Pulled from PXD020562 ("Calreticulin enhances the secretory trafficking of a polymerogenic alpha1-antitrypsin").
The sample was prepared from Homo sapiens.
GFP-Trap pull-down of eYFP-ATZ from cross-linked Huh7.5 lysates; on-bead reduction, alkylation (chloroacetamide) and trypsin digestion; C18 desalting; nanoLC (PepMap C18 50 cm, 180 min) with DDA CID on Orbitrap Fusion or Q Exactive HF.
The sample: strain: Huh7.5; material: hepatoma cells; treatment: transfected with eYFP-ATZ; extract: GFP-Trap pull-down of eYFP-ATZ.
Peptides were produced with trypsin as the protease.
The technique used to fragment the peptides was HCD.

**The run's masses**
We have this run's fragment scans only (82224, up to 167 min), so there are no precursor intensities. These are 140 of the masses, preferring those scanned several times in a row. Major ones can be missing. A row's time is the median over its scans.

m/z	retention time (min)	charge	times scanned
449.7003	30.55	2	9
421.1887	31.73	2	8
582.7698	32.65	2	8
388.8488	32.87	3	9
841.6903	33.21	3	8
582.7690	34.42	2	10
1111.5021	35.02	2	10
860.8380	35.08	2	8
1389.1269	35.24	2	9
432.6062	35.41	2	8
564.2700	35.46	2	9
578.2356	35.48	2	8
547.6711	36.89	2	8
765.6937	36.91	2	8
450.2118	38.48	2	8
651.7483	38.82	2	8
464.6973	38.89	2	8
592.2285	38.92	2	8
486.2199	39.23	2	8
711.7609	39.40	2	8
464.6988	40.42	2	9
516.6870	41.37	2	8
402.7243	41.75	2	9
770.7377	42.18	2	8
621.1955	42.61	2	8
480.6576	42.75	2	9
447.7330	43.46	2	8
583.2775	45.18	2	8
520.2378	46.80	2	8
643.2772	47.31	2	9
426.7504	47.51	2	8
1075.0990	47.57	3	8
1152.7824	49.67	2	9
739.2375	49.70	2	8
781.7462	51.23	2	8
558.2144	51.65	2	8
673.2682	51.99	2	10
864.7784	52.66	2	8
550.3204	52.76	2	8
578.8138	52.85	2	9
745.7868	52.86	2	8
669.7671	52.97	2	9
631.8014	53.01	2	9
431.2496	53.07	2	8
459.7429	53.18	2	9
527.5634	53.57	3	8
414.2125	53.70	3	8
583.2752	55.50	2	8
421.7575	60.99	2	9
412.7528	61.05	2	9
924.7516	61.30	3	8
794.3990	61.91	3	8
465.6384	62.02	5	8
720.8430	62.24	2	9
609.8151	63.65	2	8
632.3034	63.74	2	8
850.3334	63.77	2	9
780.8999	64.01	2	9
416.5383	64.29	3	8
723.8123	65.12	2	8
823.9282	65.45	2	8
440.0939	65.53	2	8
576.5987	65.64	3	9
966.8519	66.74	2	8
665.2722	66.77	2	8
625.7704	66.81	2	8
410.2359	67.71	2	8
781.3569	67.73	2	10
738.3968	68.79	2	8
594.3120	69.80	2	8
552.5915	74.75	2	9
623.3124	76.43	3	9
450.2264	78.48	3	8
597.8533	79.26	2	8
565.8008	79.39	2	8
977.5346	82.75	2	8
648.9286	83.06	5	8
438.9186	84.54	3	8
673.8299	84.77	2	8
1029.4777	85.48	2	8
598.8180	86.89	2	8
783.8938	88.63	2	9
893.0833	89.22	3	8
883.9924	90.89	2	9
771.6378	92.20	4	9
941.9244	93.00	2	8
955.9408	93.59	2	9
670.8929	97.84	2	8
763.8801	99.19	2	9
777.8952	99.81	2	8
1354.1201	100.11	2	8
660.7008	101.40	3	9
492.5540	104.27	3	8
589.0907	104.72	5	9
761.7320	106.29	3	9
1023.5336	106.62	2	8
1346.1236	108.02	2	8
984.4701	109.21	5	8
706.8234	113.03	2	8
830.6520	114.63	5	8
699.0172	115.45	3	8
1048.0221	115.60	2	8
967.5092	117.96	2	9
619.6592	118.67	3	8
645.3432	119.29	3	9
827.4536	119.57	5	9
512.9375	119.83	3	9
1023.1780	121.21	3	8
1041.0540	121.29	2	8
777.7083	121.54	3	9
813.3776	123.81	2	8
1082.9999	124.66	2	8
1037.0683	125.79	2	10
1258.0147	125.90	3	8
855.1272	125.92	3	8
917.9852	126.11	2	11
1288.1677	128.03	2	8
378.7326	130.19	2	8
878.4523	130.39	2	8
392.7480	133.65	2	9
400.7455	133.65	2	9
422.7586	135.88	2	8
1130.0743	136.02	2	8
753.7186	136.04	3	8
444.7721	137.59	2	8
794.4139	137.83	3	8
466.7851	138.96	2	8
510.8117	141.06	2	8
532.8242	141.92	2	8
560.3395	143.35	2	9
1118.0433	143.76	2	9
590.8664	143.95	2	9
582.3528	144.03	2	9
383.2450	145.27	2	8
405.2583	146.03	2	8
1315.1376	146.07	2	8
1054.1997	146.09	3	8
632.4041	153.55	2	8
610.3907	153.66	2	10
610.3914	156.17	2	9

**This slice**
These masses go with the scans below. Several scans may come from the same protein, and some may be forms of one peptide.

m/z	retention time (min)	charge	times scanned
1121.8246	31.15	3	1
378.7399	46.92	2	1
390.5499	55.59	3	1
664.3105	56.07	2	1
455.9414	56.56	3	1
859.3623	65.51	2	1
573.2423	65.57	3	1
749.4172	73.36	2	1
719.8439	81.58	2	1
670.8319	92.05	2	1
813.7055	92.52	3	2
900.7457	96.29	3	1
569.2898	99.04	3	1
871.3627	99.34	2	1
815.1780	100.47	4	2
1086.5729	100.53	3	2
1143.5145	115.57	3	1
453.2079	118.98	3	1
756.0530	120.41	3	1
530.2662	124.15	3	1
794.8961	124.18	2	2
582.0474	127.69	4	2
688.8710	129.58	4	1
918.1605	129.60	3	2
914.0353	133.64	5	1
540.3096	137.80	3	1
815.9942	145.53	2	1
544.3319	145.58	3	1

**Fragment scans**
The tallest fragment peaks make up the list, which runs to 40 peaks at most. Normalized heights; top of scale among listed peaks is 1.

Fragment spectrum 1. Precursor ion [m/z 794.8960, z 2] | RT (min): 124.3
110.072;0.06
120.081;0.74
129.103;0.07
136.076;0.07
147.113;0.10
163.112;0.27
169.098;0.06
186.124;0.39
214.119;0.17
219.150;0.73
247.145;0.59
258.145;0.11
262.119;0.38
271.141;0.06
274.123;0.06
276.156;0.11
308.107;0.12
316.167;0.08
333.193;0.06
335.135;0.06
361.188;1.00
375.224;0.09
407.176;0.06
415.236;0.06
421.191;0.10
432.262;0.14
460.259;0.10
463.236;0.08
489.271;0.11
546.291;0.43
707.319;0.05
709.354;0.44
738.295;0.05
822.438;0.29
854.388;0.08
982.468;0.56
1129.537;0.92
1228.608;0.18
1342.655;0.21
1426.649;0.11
Hits: {"VFNVFC[+57.0215]LYGNVEK": "very strong"}
Peak annotations: 147.113 (y1), 276.156 (y2), 375.224 (y3), 489.271 (y4), 546.291 (y5), 709.354 (y6), 822.438 (y7), 982.468 (y8), 1129.537 (y9), 1228.608 (y10), 1342.655 (y11), 247.145 (b2), 361.188 (b3), 460.259 (b4), 129.103 (y1-H2O), 258.145 (y2-H2O), 219.150 (a2), 333.193 (a3), 432.262 (a4), 186.124 (internal NV-CO), 214.119 (internal NV), 262.119 (internal FN), 271.141 (internal GNV), 274.123 (internal C[+57.0215]L), 308.107 (internal FC[+57.0215]), 335.135 (internal YGN), 407.176 (internal VFC[+57.0215]), 421.191 (internal FC[+57.0215]L), 120.081 (F immonium), 136.076 (Y immonium)

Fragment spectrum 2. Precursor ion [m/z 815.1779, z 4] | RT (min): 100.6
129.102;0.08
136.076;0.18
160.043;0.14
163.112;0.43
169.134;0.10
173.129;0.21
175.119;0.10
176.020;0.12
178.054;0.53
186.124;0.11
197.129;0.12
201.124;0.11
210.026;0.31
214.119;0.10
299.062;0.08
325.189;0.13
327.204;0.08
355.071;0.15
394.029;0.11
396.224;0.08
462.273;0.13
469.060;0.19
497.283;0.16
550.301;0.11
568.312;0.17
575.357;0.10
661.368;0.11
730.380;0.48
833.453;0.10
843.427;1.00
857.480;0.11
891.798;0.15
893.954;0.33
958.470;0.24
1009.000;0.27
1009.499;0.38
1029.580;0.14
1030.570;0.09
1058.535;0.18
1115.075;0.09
Hits: {"TAPVQAPPAPVIVTETPEPAMTSGVYRPPGAR": "strong"}
Peak annotations: 175.119 (y1), 497.283 (y5), 730.380 (y14^2), 843.427 (y16^2), 893.954 (y17^2), 958.470 (y18^2), 1009.000 (y19^2), 1058.535 (y20^2), 1115.075 (y21^2), 568.312 (b6), 833.453 (b9), 1029.580 (b11), 550.301 (b6-H2O), 169.134 (internal PV-CO), 173.129 (internal VT-CO), 197.129 (internal PV), 201.124 (internal VT), 325.189 (internal PVQ), 396.224 (internal APVQ), 462.273 (internal PPAPV), 575.357 (internal PPAPVI), 136.076 (Y immonium), 1009.499 (y19^2 isotope)

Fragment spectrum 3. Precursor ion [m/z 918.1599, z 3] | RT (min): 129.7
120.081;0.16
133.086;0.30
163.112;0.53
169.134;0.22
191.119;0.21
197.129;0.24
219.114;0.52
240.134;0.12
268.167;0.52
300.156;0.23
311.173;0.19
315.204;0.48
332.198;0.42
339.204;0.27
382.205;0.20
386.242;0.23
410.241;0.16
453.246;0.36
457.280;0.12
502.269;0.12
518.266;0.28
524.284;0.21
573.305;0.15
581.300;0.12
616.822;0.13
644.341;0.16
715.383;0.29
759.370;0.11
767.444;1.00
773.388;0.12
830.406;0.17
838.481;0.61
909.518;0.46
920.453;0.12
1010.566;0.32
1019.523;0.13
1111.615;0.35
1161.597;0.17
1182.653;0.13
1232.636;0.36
Hits: {"AFLADPSAFVAAAPVAAATTAAPAAAAAPAK": "very strong"}
Peak annotations: 315.204 (y3), 386.242 (y4), 457.280 (y5), 767.444 (y9), 838.481 (y10), 909.518 (y11), 1010.566 (y12), 1111.615 (y13), 1182.653 (y14), 219.114 (b2), 332.198 (b3), 518.266 (b5), 773.388 (b8), 920.453 (b9), 1019.523 (b10), 1161.597 (b12), 1232.636 (b13), 191.119 (a2), 169.134 (internal PV-CO), 197.129 (internal PV), 240.134 (internal AAP), 268.167 (internal APV), 300.156 (internal LAD), 311.173 (internal AAAP), 339.204 (internal AAPV), 410.241 (internal PVAAA), 453.246 (internal PAAAAA), 502.269 (internal PSAFV), 573.305 (internal PSAFVA), 120.081 (F immonium)

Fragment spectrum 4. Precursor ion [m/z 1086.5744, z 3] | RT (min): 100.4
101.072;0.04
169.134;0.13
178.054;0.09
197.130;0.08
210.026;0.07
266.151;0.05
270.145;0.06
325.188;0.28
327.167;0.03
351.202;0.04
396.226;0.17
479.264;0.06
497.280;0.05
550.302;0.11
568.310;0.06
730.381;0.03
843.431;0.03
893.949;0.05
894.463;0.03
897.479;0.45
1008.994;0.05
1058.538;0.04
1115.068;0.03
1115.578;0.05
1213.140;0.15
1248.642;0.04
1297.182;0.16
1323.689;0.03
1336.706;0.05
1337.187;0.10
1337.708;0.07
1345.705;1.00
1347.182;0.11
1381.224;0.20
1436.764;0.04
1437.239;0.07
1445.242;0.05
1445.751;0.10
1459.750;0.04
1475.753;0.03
The same neutral mass as scan 2, in a different charge state and at about the same time. Shared peaks include that scan's b6, y14^2, y16^2, y17^2, y19^2, y20^2 and y21^2.
Hits: {"TAPVQAPPAPVIVTETPEPAMTSGVYRPPGAR": "strong"}
Peak annotations: 1459.750 (y14), 730.381 (y14^2), 843.431 (y16^2), 893.949 (y17^2), 1008.994 (y19^2), 1058.538 (y20^2), 1115.068 (y21^2), 1213.140 (y23^2), 1248.642 (y24^2), 1297.182 (y25^2), 1345.705 (y26^2), 1445.242 (y28^2), 270.145 (b3), 497.280 (b5), 568.310 (b6), 1381.224 (b27^2), 1336.706 (y26-H2O^2), 1337.187 (y26-NH3^2), 1436.764 (y28-NH3^2), 351.202 (b4-H2O), 479.264 (b5-H2O), 550.302 (b6-H2O), 169.134 (internal PV-CO), 197.130 (internal PV), 266.151 (internal APP), 325.188 (internal PVQ), 396.226 (internal APVQ), 101.072 (Q immonium), 1115.578 (y21^2 isotope), 1445.751 (y28^2 isotope)

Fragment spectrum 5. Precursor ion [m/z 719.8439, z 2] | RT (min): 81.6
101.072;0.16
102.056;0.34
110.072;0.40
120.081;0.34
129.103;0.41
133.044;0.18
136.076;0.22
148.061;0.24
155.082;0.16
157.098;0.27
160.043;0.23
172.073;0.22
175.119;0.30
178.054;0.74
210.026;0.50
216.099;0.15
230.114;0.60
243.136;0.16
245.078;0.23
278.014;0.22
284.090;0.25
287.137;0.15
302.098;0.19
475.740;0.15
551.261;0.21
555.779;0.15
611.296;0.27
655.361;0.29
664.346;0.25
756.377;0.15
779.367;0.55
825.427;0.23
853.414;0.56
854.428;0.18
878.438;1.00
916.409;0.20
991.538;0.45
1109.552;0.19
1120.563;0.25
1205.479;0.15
Hits: no peptide assigned

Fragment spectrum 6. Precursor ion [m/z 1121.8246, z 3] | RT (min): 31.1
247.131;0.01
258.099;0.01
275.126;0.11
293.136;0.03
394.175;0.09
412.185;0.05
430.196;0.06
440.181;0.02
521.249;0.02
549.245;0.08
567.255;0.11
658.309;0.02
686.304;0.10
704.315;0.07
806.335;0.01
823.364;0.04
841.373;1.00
Hits: none found

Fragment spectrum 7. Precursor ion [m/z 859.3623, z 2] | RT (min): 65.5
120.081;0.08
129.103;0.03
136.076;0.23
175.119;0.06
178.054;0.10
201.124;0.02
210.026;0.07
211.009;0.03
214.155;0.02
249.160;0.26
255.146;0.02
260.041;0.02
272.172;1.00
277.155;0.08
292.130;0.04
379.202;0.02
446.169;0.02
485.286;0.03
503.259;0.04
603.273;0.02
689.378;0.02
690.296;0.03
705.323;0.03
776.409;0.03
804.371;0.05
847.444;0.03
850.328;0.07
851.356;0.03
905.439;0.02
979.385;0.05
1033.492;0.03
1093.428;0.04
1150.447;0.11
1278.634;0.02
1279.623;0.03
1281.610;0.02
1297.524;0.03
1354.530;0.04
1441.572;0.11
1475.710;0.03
Hits: {"YISGFGNEC[+57.0215]SSEDPR": "very strong"}
Peak annotations: 175.119 (y1), 272.172 (y2), 603.273 (y5), 690.296 (y6), 850.328 (y7), 979.385 (y8), 1093.428 (y9), 1150.447 (y10), 1297.524 (y11), 1354.530 (y12), 1441.572 (y13), 277.155 (b2), 255.146 (y2-NH3), 851.356 (b8-NH3), 249.160 (a2), 201.124 (internal IS), 292.130 (internal SGF), 120.081 (F immonium), 136.076 (Y immonium)

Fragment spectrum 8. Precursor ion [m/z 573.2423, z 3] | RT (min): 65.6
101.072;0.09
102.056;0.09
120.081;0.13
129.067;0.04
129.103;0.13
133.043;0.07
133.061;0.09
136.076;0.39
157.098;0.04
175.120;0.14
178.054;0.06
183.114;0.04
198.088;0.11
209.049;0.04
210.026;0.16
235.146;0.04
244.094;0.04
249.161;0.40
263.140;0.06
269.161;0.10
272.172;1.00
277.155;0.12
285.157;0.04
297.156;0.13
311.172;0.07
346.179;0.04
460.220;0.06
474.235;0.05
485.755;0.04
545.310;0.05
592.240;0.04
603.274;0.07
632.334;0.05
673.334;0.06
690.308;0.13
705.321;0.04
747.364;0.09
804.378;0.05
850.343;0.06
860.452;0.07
The same neutral mass as scan 7, at another charge and at about the same time. Shared peaks include that scan's b2, y1, y2, y5, y6 and y7.
Hits: {"YISGFGNEC[+57.0215]SSEDPR": "strong"}
Peak annotations: 175.120 (y1), 272.172 (y2), 603.274 (y5), 690.308 (y6), 850.343 (y7), 277.155 (b2), 346.179 (b3-H2O), 249.161 (a2), 244.094 (internal NE), 102.056 (E immonium), 120.081 (F immonium), 133.043 (C(cam) immonium), 136.076 (Y immonium)

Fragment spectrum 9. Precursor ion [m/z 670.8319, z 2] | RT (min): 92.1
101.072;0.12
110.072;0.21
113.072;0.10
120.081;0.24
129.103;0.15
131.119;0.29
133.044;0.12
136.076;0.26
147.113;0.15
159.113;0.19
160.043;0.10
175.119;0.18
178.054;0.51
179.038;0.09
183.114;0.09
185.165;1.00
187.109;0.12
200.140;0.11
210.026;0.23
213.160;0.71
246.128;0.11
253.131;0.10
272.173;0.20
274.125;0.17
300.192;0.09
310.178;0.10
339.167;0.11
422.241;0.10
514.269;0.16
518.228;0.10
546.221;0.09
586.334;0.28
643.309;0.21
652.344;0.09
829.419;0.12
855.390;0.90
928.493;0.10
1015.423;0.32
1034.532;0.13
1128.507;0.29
Hits: {"LVIC[+57.0215]PDEGFYK": "very strong"}
Peak annotations: 147.113 (y1), 310.178 (y2), 514.269 (y4), 643.309 (y5), 855.390 (y7), 1015.423 (y8), 1128.507 (y9), 213.160 (b2), 129.103 (y1-H2O), 185.165 (a2), 246.128 (internal IC[+57.0215]-CO), 274.125 (internal IC[+57.0215]), 546.221 (internal PDEGF), 120.081 (F immonium), 133.044 (C(cam) immonium), 136.076 (Y immonium)

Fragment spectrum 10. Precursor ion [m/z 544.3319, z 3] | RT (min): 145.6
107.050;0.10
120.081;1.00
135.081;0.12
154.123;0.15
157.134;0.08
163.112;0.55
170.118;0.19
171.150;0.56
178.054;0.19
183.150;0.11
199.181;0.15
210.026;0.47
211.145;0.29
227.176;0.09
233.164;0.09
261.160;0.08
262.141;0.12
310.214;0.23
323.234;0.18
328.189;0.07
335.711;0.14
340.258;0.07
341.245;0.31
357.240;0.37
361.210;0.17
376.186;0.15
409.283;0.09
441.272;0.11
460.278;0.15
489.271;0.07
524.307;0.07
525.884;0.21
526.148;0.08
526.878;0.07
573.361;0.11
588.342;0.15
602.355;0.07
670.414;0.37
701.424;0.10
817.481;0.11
Hits: {"ILFLDVLFPLVVDK": "very strong"}
Peak annotations: 262.141 (y2), 361.210 (y3), 460.278 (y4), 573.361 (y5), 670.414 (y6), 335.711 (y6^2), 817.481 (y7), 227.176 (b2), 602.355 (b5), 701.424 (b6), 199.181 (a2), 310.214 (internal PLV), 328.189 (internal LDV), 376.186 (internal FLD), 409.283 (internal PLVV), 441.272 (internal LDVL), 489.271 (internal LFLD), 524.307 (internal PLVVD), 120.081 (F immonium)

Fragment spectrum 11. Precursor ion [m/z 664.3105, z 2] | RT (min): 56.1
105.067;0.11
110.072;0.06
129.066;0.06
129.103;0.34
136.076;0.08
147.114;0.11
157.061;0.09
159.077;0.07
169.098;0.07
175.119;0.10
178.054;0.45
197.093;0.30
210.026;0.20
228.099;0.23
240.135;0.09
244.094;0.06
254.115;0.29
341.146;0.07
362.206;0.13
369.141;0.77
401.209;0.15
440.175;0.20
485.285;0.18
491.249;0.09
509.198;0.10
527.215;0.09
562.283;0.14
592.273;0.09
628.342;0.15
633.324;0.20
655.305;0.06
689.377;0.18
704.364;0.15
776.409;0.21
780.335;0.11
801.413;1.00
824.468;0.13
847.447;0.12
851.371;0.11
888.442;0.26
Hits: {"VN[-17.0265]GDASPAAAESGAK": "moderate"}
Peak annotations: 147.114 (y1), 362.206 (y4), 491.249 (y5), 562.283 (y6), 633.324 (y7), 704.364 (y8), 801.413 (y9), 401.209 (y9^2), 888.442 (y10), 197.093 (b2), 254.115 (b3), 369.141 (b4), 440.175 (b5), 527.215 (b6), 129.103 (y1-H2O), 509.198 (b6-H2O), 169.098 (a2), 341.146 (a4), 655.305 (precursor-H2O^2), 129.066 (internal GA), 159.077 (internal AS), 240.135 (internal PAA), 244.094 (internal GDA)

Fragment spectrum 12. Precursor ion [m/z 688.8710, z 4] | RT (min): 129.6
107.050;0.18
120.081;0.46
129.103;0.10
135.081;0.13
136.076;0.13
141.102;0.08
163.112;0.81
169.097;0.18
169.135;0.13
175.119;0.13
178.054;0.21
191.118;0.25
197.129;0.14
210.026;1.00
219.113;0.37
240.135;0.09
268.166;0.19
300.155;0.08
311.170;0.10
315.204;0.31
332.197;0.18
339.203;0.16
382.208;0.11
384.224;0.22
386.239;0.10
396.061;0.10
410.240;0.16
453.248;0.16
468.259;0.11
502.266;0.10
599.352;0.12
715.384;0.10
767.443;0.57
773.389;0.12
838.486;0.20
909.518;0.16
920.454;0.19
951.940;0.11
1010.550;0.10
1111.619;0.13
The same neutral mass as scan 3, at another charge and at about the same time. Recurring here: that scan's b9, y3, y4, y9, y10, y11, y12 and y13.
Hits: {"AFLADPSAFVAAAPVAAATTAAPAAAAAPAK": "strong"}
Peak annotations: 315.204 (y3), 386.239 (y4), 599.352 (y7), 767.443 (y9), 384.224 (y9^2), 838.486 (y10), 909.518 (y11), 1010.550 (y12), 1111.619 (y13), 219.113 (b2), 332.197 (b3), 773.389 (b8), 920.454 (b9), 129.103 (y1-H2O), 191.118 (a2), 141.102 (internal AP-CO), 169.097 (internal AP), 169.135 (internal PV-CO), 197.129 (internal PV), 240.135 (internal AAP), 268.166 (internal APV), 300.155 (internal LAD), 311.170 (internal AAAP), 339.203 (internal AAPV), 382.208 (internal PAAAA), 410.240 (internal PVAAA), 453.248 (internal PAAAAA), 502.266 (internal PSAFV), 120.081 (F immonium)

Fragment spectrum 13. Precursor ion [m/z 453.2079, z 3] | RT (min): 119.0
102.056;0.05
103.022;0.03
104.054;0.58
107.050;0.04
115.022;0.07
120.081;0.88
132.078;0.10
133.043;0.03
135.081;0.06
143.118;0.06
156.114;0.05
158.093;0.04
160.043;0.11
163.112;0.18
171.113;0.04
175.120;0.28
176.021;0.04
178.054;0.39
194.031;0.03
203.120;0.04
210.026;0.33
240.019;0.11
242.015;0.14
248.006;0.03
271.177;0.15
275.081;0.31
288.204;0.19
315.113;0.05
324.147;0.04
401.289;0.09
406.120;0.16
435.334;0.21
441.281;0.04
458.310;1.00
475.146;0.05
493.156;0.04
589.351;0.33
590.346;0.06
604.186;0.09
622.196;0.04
Hits: {"NC[+57.0215]MSEFMGLIR": "very strong"}
Peak annotations: 175.120 (y1), 288.204 (y2), 401.289 (y3), 458.310 (y4), 589.351 (y5), 275.081 (b2), 406.120 (b3), 493.156 (b4), 622.196 (b5), 158.093 (y1-NH3), 271.177 (y2-NH3), 441.281 (y4-NH3), 475.146 (b4-H2O), 604.186 (b5-H2O), 143.118 (internal GL-CO), 171.113 (internal GL), 102.056 (E immonium), 104.054 (M immonium), 120.081 (F immonium), 133.043 (C(cam) immonium)

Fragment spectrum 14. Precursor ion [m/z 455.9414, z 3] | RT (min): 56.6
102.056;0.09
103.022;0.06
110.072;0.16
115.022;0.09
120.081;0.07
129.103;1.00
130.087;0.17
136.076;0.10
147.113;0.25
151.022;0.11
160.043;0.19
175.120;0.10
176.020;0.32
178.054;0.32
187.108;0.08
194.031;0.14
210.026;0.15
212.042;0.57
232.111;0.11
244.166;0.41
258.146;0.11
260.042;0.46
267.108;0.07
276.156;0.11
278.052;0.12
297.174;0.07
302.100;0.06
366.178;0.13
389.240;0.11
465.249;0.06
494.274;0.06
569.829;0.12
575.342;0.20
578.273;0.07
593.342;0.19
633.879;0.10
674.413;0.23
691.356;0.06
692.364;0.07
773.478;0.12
Hits: {"VKVEHVVSVLEK": "very strong"}
Peak annotations: 147.113 (y1), 276.156 (y2), 389.240 (y3), 575.342 (y5), 674.413 (y6), 773.478 (y7), 569.829 (y10^2), 633.879 (y11^2), 593.342 (b5), 297.174 (b5^2), 129.103 (y1-H2O), 130.087 (y1-NH3), 258.146 (y2-H2O), 366.178 (internal VEH), 465.249 (internal VEHV), 494.274 (internal KVEH), 102.056 (E immonium), 110.072 (H immonium)

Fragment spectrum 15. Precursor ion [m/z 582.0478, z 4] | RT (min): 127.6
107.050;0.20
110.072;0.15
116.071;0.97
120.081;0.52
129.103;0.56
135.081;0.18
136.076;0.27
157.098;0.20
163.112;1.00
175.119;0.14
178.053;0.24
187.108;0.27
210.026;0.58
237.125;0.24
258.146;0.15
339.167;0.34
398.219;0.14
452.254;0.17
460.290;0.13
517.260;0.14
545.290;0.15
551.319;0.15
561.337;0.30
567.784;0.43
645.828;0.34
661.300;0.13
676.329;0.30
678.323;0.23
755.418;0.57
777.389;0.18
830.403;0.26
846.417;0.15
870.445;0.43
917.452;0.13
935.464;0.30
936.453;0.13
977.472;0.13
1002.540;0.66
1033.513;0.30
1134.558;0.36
Hits: {"LHFFMPGFAPLTARGSQQYR as its M+1 isotope": "moderate"}
Peak annotations: 175.119 (y1), 398.219 (b3), 545.290 (b4), 676.329 (b5), 830.403 (b7), 977.472 (b8), 110.072 (H immonium), 120.081 (F immonium), 136.076 (Y immonium)

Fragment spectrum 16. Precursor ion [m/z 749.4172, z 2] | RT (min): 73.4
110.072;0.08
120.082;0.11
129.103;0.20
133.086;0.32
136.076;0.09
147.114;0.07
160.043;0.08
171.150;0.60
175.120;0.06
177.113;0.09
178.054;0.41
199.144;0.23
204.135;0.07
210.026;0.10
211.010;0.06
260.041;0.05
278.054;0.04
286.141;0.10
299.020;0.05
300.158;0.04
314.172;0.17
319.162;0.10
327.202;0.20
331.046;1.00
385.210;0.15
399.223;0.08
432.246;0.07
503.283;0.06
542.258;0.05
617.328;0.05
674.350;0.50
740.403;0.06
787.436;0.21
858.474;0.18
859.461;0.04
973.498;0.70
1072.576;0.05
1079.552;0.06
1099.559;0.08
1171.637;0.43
Hits: {"LGRVVDALGNAIDGK": "strong"}
Peak annotations: 147.114 (y1), 204.135 (y2), 319.162 (y3), 432.246 (y4), 503.283 (y5), 617.328 (y6), 674.350 (y7), 787.436 (y8), 858.474 (y9), 973.498 (y10), 1072.576 (y11), 1171.637 (y12), 129.103 (y1-H2O), 286.141 (internal VDA), 300.158 (internal DAL), 314.172 (internal VVD), 385.210 (internal VVDA), 399.223 (internal VDAL)

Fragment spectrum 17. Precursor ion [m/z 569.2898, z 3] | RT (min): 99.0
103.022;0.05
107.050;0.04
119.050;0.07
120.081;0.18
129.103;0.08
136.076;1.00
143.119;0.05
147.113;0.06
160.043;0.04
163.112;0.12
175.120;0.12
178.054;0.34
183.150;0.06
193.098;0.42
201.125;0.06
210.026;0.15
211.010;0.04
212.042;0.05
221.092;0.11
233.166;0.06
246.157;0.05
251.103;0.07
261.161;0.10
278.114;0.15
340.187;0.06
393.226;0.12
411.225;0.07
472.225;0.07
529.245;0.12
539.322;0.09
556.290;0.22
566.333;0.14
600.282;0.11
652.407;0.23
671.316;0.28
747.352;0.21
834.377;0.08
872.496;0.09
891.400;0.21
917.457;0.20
Hits: {"KPLEALYGYDYFAR": "very strong"}
Peak annotations: 175.120 (y1), 246.157 (y2), 393.226 (y3), 556.290 (y4), 671.316 (y5), 834.377 (y6), 891.400 (y7), 539.322 (b5), 652.407 (b6), 872.496 (b8), 261.161 (b5-H2O^2), 193.098 (internal YG-CO), 221.092 (internal YG), 340.187 (internal PLE), 411.225 (internal PLEA), 120.081 (F immonium), 136.076 (Y immonium)

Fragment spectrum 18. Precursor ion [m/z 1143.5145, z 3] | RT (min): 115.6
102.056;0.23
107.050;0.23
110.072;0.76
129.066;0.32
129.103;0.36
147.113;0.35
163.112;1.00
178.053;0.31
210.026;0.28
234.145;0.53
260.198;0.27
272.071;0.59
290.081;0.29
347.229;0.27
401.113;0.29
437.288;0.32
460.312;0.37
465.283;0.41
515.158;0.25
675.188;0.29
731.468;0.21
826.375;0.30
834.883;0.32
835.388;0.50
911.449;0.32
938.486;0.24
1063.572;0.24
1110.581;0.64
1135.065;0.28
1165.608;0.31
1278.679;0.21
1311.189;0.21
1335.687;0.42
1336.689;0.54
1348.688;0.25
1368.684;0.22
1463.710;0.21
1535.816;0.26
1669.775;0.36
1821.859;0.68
Hits: {"EC[+57.0215]ENC[+57.0215]DC[+57.0215]LQGFQ[+0.9840]LTHSLGGGTGSGMGTLLISK": "moderate", "EC[+57.0215]ENC[+57.0215]DC[+57.0215]LQGFQLTHSLGGGTGSGMGTLLISK as its M+1 isotope": "very weak"}
Peak annotations under the best match: 147.113 (y1), 234.145 (y2), 347.229 (y3), 460.312 (y4), 731.468 (y7), 1063.572 (y11), 1278.679 (y14), 1335.687 (y15), 1535.816 (y17), 1110.581 (y23^2), 1368.684 (y27^2), 290.081 (b2), 129.103 (y1-H2O), 1165.608 (y24-H2O^2), 272.071 (b2-H2O), 401.113 (b3-H2O), 515.158 (b4-H2O), 675.188 (b5-H2O), 102.056 (a1), 110.072 (H immonium), 1336.689 (y15 isotope)

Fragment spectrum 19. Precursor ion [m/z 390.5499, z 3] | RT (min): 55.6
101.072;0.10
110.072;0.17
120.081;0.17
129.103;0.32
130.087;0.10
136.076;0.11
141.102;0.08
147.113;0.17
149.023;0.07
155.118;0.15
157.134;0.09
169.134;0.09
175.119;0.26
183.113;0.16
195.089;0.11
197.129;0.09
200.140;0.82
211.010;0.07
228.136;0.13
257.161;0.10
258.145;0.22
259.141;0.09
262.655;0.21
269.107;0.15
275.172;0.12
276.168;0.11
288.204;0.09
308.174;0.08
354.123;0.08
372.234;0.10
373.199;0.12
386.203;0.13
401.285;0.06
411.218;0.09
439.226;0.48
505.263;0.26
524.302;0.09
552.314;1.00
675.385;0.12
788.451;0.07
Hits: {"LMHGILTEQK": "strong"}
Peak annotations: 147.113 (y1), 275.172 (y2), 505.263 (y4), 788.451 (y7), 129.103 (y1-H2O), 130.087 (y1-NH3), 257.161 (y2-H2O), 258.145 (y2-NH3), 386.203 (y3-H2O), 439.226 (b8-H2O^2), 308.174 (internal HGI), 101.072 (Q immonium), 110.072 (H immonium)

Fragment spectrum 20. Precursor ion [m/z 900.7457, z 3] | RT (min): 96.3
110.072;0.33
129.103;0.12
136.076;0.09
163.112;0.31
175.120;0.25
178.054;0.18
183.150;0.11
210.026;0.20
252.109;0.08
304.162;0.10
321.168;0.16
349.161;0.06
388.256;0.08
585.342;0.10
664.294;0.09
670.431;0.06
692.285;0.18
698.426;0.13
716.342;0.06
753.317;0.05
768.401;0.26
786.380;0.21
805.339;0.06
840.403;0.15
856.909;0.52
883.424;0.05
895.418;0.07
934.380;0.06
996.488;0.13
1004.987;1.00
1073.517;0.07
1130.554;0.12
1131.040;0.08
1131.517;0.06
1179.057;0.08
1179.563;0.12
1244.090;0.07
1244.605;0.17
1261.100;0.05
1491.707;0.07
Hits: {"C[+39.9949]LSPGGHPTYRPAYLLENEEEER": "weak"}
Peak annotations: 175.120 (y1), 304.162 (y2), 805.339 (y6), 934.380 (y7), 1491.707 (y12), 1004.987 (y16^2), 1073.517 (y17^2), 1179.057 (y20^2), 786.380 (y20^3), 692.285 (b7), 996.488 (b18-H2O^2), 664.294 (a7), 252.109 (internal GGH), 349.161 (internal PGGH), 110.072 (H immonium), 136.076 (Y immonium), 1179.563 (y20^2 isotope)

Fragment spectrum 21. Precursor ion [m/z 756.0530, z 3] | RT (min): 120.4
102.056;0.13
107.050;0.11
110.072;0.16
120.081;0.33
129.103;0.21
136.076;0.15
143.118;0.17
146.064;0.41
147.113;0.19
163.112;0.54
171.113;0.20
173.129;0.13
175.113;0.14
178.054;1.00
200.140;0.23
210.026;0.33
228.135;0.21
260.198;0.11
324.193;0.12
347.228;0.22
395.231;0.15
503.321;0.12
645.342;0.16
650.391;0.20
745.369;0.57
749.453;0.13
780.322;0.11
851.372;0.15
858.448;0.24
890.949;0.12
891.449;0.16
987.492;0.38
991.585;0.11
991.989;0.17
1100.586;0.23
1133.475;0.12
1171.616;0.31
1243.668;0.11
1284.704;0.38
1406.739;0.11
Hits: {"LGLSDM[+15.9949]NLYDHELVFGVSLK": "very strong"}
Peak annotations: 147.113 (y1), 260.198 (y2), 347.228 (y3), 503.321 (y5), 650.391 (y6), 749.453 (y7), 991.585 (y9), 1243.668 (y11), 1406.739 (y12), 890.949 (y15^2), 991.989 (y17^2), 171.113 (b2), 129.103 (y1-H2O), 143.118 (a2), 102.056 (E immonium), 110.072 (H immonium), 120.081 (F immonium), 136.076 (Y immonium), 891.449 (y15^2 isotope)

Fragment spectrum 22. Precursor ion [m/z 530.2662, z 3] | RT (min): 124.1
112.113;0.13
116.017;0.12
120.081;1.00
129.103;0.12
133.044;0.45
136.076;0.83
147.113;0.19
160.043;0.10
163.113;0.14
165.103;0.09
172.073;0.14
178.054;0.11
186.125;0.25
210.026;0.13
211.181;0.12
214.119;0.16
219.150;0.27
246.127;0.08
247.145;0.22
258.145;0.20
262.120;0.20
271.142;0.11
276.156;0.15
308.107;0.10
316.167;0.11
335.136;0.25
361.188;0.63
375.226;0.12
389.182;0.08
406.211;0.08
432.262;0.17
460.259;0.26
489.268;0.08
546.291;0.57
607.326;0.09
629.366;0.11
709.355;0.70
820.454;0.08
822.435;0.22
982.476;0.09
Same neutral mass as scan 1, at another charge and at about the same time. The peaks in common include that scan's y1, y2, y3, y4, y5, y6, y7 and y8.
Hits: {"VFNVFC[+57.0215]LYGNVEK": "very strong"}
Peak annotations: 147.113 (y1), 276.156 (y2), 375.226 (y3), 489.268 (y4), 546.291 (y5), 709.355 (y6), 822.435 (y7), 982.476 (y8), 247.145 (b2), 361.188 (b3), 460.259 (b4), 607.326 (b5), 129.103 (y1-H2O), 258.145 (y2-H2O), 219.150 (a2), 432.262 (a4), 172.073 (internal GN), 186.125 (internal NV-CO), 214.119 (internal NV), 262.120 (internal FN), 271.142 (internal GNV), 308.107 (internal FC[+57.0215]), 335.136 (internal YGN), 120.081 (F immonium), 133.044 (C(cam) immonium), 136.076 (Y immonium)

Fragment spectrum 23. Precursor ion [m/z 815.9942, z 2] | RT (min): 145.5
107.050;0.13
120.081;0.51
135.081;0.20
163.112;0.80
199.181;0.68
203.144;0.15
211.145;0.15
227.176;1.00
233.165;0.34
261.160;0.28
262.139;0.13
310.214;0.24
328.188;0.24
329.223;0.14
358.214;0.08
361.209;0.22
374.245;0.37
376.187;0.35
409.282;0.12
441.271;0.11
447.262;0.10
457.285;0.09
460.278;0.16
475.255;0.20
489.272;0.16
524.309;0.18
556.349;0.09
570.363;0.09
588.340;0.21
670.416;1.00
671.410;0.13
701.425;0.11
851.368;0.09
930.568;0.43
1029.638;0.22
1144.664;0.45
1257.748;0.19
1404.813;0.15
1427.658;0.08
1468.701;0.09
Same neutral mass as scan 10, in a different charge state and at about the same time. Recurring here: that scan's b2, b6, y2, y3, y4 and y6.
Hits: {"ILFLDVLFPLVVDK": "very strong"}
Peak annotations: 262.139 (y2), 361.209 (y3), 460.278 (y4), 670.416 (y6), 930.568 (y8), 1029.638 (y9), 1144.664 (y10), 1257.748 (y11), 1404.813 (y12), 227.176 (b2), 374.245 (b3), 701.425 (b6), 199.181 (a2), 211.145 (internal PL), 233.165 (internal LF-CO), 261.160 (internal LF), 310.214 (internal PLV), 328.188 (internal LDV), 358.214 (internal LFP), 376.187 (internal FLD), 409.282 (internal PLVV), 441.271 (internal LDVL), 457.285 (internal VLFP), 475.255 (internal FLDV), 489.272 (internal LFLD), 524.309 (internal PLVVD), 120.081 (F immonium)

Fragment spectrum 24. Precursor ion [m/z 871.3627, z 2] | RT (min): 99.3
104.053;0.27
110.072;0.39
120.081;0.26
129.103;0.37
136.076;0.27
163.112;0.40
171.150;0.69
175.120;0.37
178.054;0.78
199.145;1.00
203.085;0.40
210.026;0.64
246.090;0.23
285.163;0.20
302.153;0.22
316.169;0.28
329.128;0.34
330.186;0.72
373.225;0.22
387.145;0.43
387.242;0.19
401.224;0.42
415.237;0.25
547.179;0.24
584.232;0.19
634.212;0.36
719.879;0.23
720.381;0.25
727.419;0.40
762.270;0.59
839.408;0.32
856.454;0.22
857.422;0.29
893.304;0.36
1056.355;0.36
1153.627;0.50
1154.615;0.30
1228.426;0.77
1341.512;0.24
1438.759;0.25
Hits: {"VVMALGDYMGASC[+57.0215]HAC[+57.0215]": "very strong"}
Peak annotations: 387.145 (y3), 547.179 (y4), 634.212 (y5), 762.270 (y7), 893.304 (y8), 1228.426 (y11), 1341.512 (y12), 199.145 (b2), 330.186 (b3), 401.224 (b4), 171.150 (a2), 203.085 (internal MA), 302.153 (internal VMA), 316.169 (internal MAL), 415.237 (internal VMAL), 104.053 (M immonium), 110.072 (H immonium), 136.076 (Y immonium)

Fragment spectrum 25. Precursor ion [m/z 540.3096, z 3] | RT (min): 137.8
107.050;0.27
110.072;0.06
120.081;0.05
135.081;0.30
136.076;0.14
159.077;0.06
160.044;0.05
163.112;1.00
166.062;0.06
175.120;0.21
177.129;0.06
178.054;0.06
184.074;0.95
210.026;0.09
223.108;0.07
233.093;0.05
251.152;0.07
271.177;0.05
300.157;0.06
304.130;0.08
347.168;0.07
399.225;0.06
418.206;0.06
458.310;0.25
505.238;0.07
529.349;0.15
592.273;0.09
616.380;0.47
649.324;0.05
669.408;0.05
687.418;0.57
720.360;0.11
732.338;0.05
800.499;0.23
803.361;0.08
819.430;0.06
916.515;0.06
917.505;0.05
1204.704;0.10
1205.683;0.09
Hits: {"YSAVLDAVIASAGLLR": "very strong"}
Peak annotations: 175.120 (y1), 458.310 (y4), 529.349 (y5), 616.380 (y6), 687.418 (y7), 800.499 (y8), 649.324 (b6), 720.360 (b7), 819.430 (b8), 271.177 (y2-NH3), 669.408 (y7-H2O), 233.093 (b2-H2O), 304.130 (b3-H2O), 223.108 (a2), 300.157 (internal LDA), 399.225 (internal AVLD), 136.076 (Y immonium)

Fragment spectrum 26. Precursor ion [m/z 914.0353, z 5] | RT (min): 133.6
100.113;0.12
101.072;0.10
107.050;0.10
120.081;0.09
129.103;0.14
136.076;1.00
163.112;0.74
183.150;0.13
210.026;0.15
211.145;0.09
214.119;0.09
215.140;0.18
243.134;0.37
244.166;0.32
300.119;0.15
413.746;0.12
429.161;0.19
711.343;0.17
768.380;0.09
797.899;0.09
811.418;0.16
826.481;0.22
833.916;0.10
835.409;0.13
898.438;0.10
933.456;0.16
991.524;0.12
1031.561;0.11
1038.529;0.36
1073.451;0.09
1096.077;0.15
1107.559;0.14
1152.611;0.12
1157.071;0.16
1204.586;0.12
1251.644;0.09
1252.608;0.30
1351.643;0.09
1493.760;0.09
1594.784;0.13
Hits: {"IEVEQALAHPYLEQYYDPSDEPIAEAPFKFDMELDDLPK": "strong"}
Peak annotations: 244.166 (y2), 1594.784 (y13), 797.899 (y13^2), 933.456 (y16^2), 1038.529 (y18^2), 1252.608 (y22^2), 835.409 (y22^3), 243.134 (b2), 991.524 (b9), 1251.644 (b11), 1493.760 (b13), 811.418 (b14^2), 129.103 (y1-H2O), 215.140 (a2), 183.150 (internal PI-CO), 211.145 (internal PI), 300.119 (internal DPS), 429.161 (internal PSDE), 101.072 (Q immonium), 120.081 (F immonium), 136.076 (Y immonium)

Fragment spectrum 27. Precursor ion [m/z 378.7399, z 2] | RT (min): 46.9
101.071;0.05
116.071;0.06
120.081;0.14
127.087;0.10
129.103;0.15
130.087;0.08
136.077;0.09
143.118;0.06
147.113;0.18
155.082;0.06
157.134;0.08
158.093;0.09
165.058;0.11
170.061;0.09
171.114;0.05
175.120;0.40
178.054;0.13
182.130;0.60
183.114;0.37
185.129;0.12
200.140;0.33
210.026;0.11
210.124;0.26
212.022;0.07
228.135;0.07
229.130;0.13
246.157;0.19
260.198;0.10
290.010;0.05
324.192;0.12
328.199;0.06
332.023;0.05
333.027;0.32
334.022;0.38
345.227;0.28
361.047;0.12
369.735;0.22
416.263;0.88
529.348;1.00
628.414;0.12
Hits: {"QVIAVAR": "very strong"}
Peak annotations: 175.120 (y1), 246.157 (y2), 345.227 (y3), 416.263 (y4), 529.348 (y5), 628.414 (y6), 228.135 (b2), 158.093 (y1-NH3), 229.130 (y2-NH3), 328.199 (y3-NH3), 210.124 (b2-H2O), 324.192 (b3-NH3), 101.071 (a1), 200.140 (a2), 369.735 (precursor-H2O^2), 143.118 (internal AV-CO), 157.134 (internal IA-CO), 171.114 (internal AV), 185.129 (internal IA)

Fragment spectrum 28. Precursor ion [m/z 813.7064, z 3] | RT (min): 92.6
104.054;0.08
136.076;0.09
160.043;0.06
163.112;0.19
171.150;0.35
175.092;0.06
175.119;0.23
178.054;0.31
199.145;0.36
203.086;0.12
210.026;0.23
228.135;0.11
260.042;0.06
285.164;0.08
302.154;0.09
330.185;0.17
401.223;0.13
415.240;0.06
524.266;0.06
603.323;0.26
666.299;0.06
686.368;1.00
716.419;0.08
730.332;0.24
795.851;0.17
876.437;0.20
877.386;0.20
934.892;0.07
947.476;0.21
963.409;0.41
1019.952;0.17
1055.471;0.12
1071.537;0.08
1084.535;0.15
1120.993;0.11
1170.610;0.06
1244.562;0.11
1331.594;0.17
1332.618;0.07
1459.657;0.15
Relative to scan 24, this peptide measures about 697.39 Da heavier. Recurring here: that scan's b2, b3 and b4. Moved by the same mass: scan 24's y3 to 1084.535 (y10 here), y4 to 1244.562 (y11 here), y5 to 1331.594 (y12 here), y7 to 1459.657 (y14 here).
Hits: {"VVMALGDYMGASC[+57.0215]HAC[+57.0215]IGGTNVR": "very strong"}
Peak annotations: 175.119 (y1), 603.323 (y6), 876.437 (y8), 947.476 (y9), 1084.535 (y10), 1244.562 (y11), 1331.594 (y12), 666.299 (y12^2), 1459.657 (y14), 730.332 (y14^2), 795.851 (y15^2), 877.386 (y16^2), 934.892 (y17^2), 963.409 (y18^2), 1019.952 (y19^2), 1055.471 (y20^2), 1120.993 (y21^2), 199.145 (b2), 330.185 (b3), 401.223 (b4), 171.150 (a2), 175.092 (internal MA-CO), 203.086 (internal MA), 228.135 (internal IGG), 302.154 (internal VMA), 415.240 (internal VMAL), 104.054 (M immonium), 136.076 (Y immonium)

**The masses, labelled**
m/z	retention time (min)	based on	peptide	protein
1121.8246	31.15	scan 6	unlabelled	-
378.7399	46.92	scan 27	QVIAVAR	DRG1 (or a close relative)
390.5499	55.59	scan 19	LMHGILTEQK	HSD17B11
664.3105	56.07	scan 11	VN[-17.0265]GDASPAAAESGAK (uncertain)	MARCKS, if the peptide is right
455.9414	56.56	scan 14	VKVEHVVSVLEK	UGGT1
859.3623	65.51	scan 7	YISGFGNEC[+57.0215]SSEDPR	HGD
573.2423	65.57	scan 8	YISGFGNEC[+57.0215]SSEDPR	HGD
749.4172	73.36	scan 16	LGRVVDALGNAIDGK	ATP5F1A
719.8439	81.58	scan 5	unlabelled	-
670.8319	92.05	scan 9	LVIC[+57.0215]PDEGFYK	UBE2M
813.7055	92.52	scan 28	VVMALGDYMGASC[+57.0215]HAC[+57.0215]IGGTNVR	EIF4A1
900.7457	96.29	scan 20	C[+39.9949]LSPGGHPTYRPAYLLENEEEER (only a guess)	FLAD1, if the peptide is right
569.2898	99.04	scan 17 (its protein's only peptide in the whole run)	KPLEALYGYDYFAR	BPHL (rests on one peptide)
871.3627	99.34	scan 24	VVMALGDYMGASC[+57.0215]HAC[+57.0215]	EIF4A1
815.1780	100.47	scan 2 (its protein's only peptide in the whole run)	TAPVQAPPAPVIVTETPEPAMTSGVYRPPGAR	CDV3 (rests on one peptide)
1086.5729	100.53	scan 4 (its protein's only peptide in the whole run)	TAPVQAPPAPVIVTETPEPAMTSGVYRPPGAR	CDV3 (rests on one peptide)
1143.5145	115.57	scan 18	EC[+57.0215]ENC[+57.0215]DC[+57.0215]LQGFQ[+0.9840]LTHSLGGGTGSGMGTLLISK (uncertain)	TUBB3, if the peptide is right
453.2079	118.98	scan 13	NC[+57.0215]MSEFMGLIR	HGD
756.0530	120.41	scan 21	LGLSDM[+15.9949]NLYDHELVFGVSLK	BLMH
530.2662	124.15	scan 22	VFNVFC[+57.0215]LYGNVEK	HNRNPL
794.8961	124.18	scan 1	VFNVFC[+57.0215]LYGNVEK	HNRNPL
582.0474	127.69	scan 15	LHFFMPGFAPLTARGSQQYR as its M+1 isotope (uncertain)	TUBB3, if the peptide is right
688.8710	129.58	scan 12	AFLADPSAFVAAAPVAAATTAAPAAAAAPAK	RPLP0
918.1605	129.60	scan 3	AFLADPSAFVAAAPVAAATTAAPAAAAAPAK	RPLP0
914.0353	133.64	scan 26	IEVEQALAHPYLEQYYDPSDEPIAEAPFKFDMELDDLPK	MAPK1
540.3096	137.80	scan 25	YSAVLDAVIASAGLLR	NSUN5
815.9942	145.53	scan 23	ILFLDVLFPLVVDK	UGGT1
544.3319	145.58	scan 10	ILFLDVLFPLVVDK	UGGT1

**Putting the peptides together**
- Scans 7, 8 and 13: 2 peptides of Homogentisate 1,2-dioxygenase (HGD, Q93099). These scans cover residues 6-20 and 337-347 of its 445 residues.
- Scans 10, 14 and 23: 2 peptides of UDP-glucose:glycoprotein glucosyltransferase 1 (UGGT1, Q9NYU2). These scans cover residues 584-595 and 1340-1353 of its 1555 residues.
- Scans 24 and 28: 2 peptides of Eukaryotic initiation factor 4A-I (EIF4A1, P60842). These scans cover residues 119-141 of its 406 residues.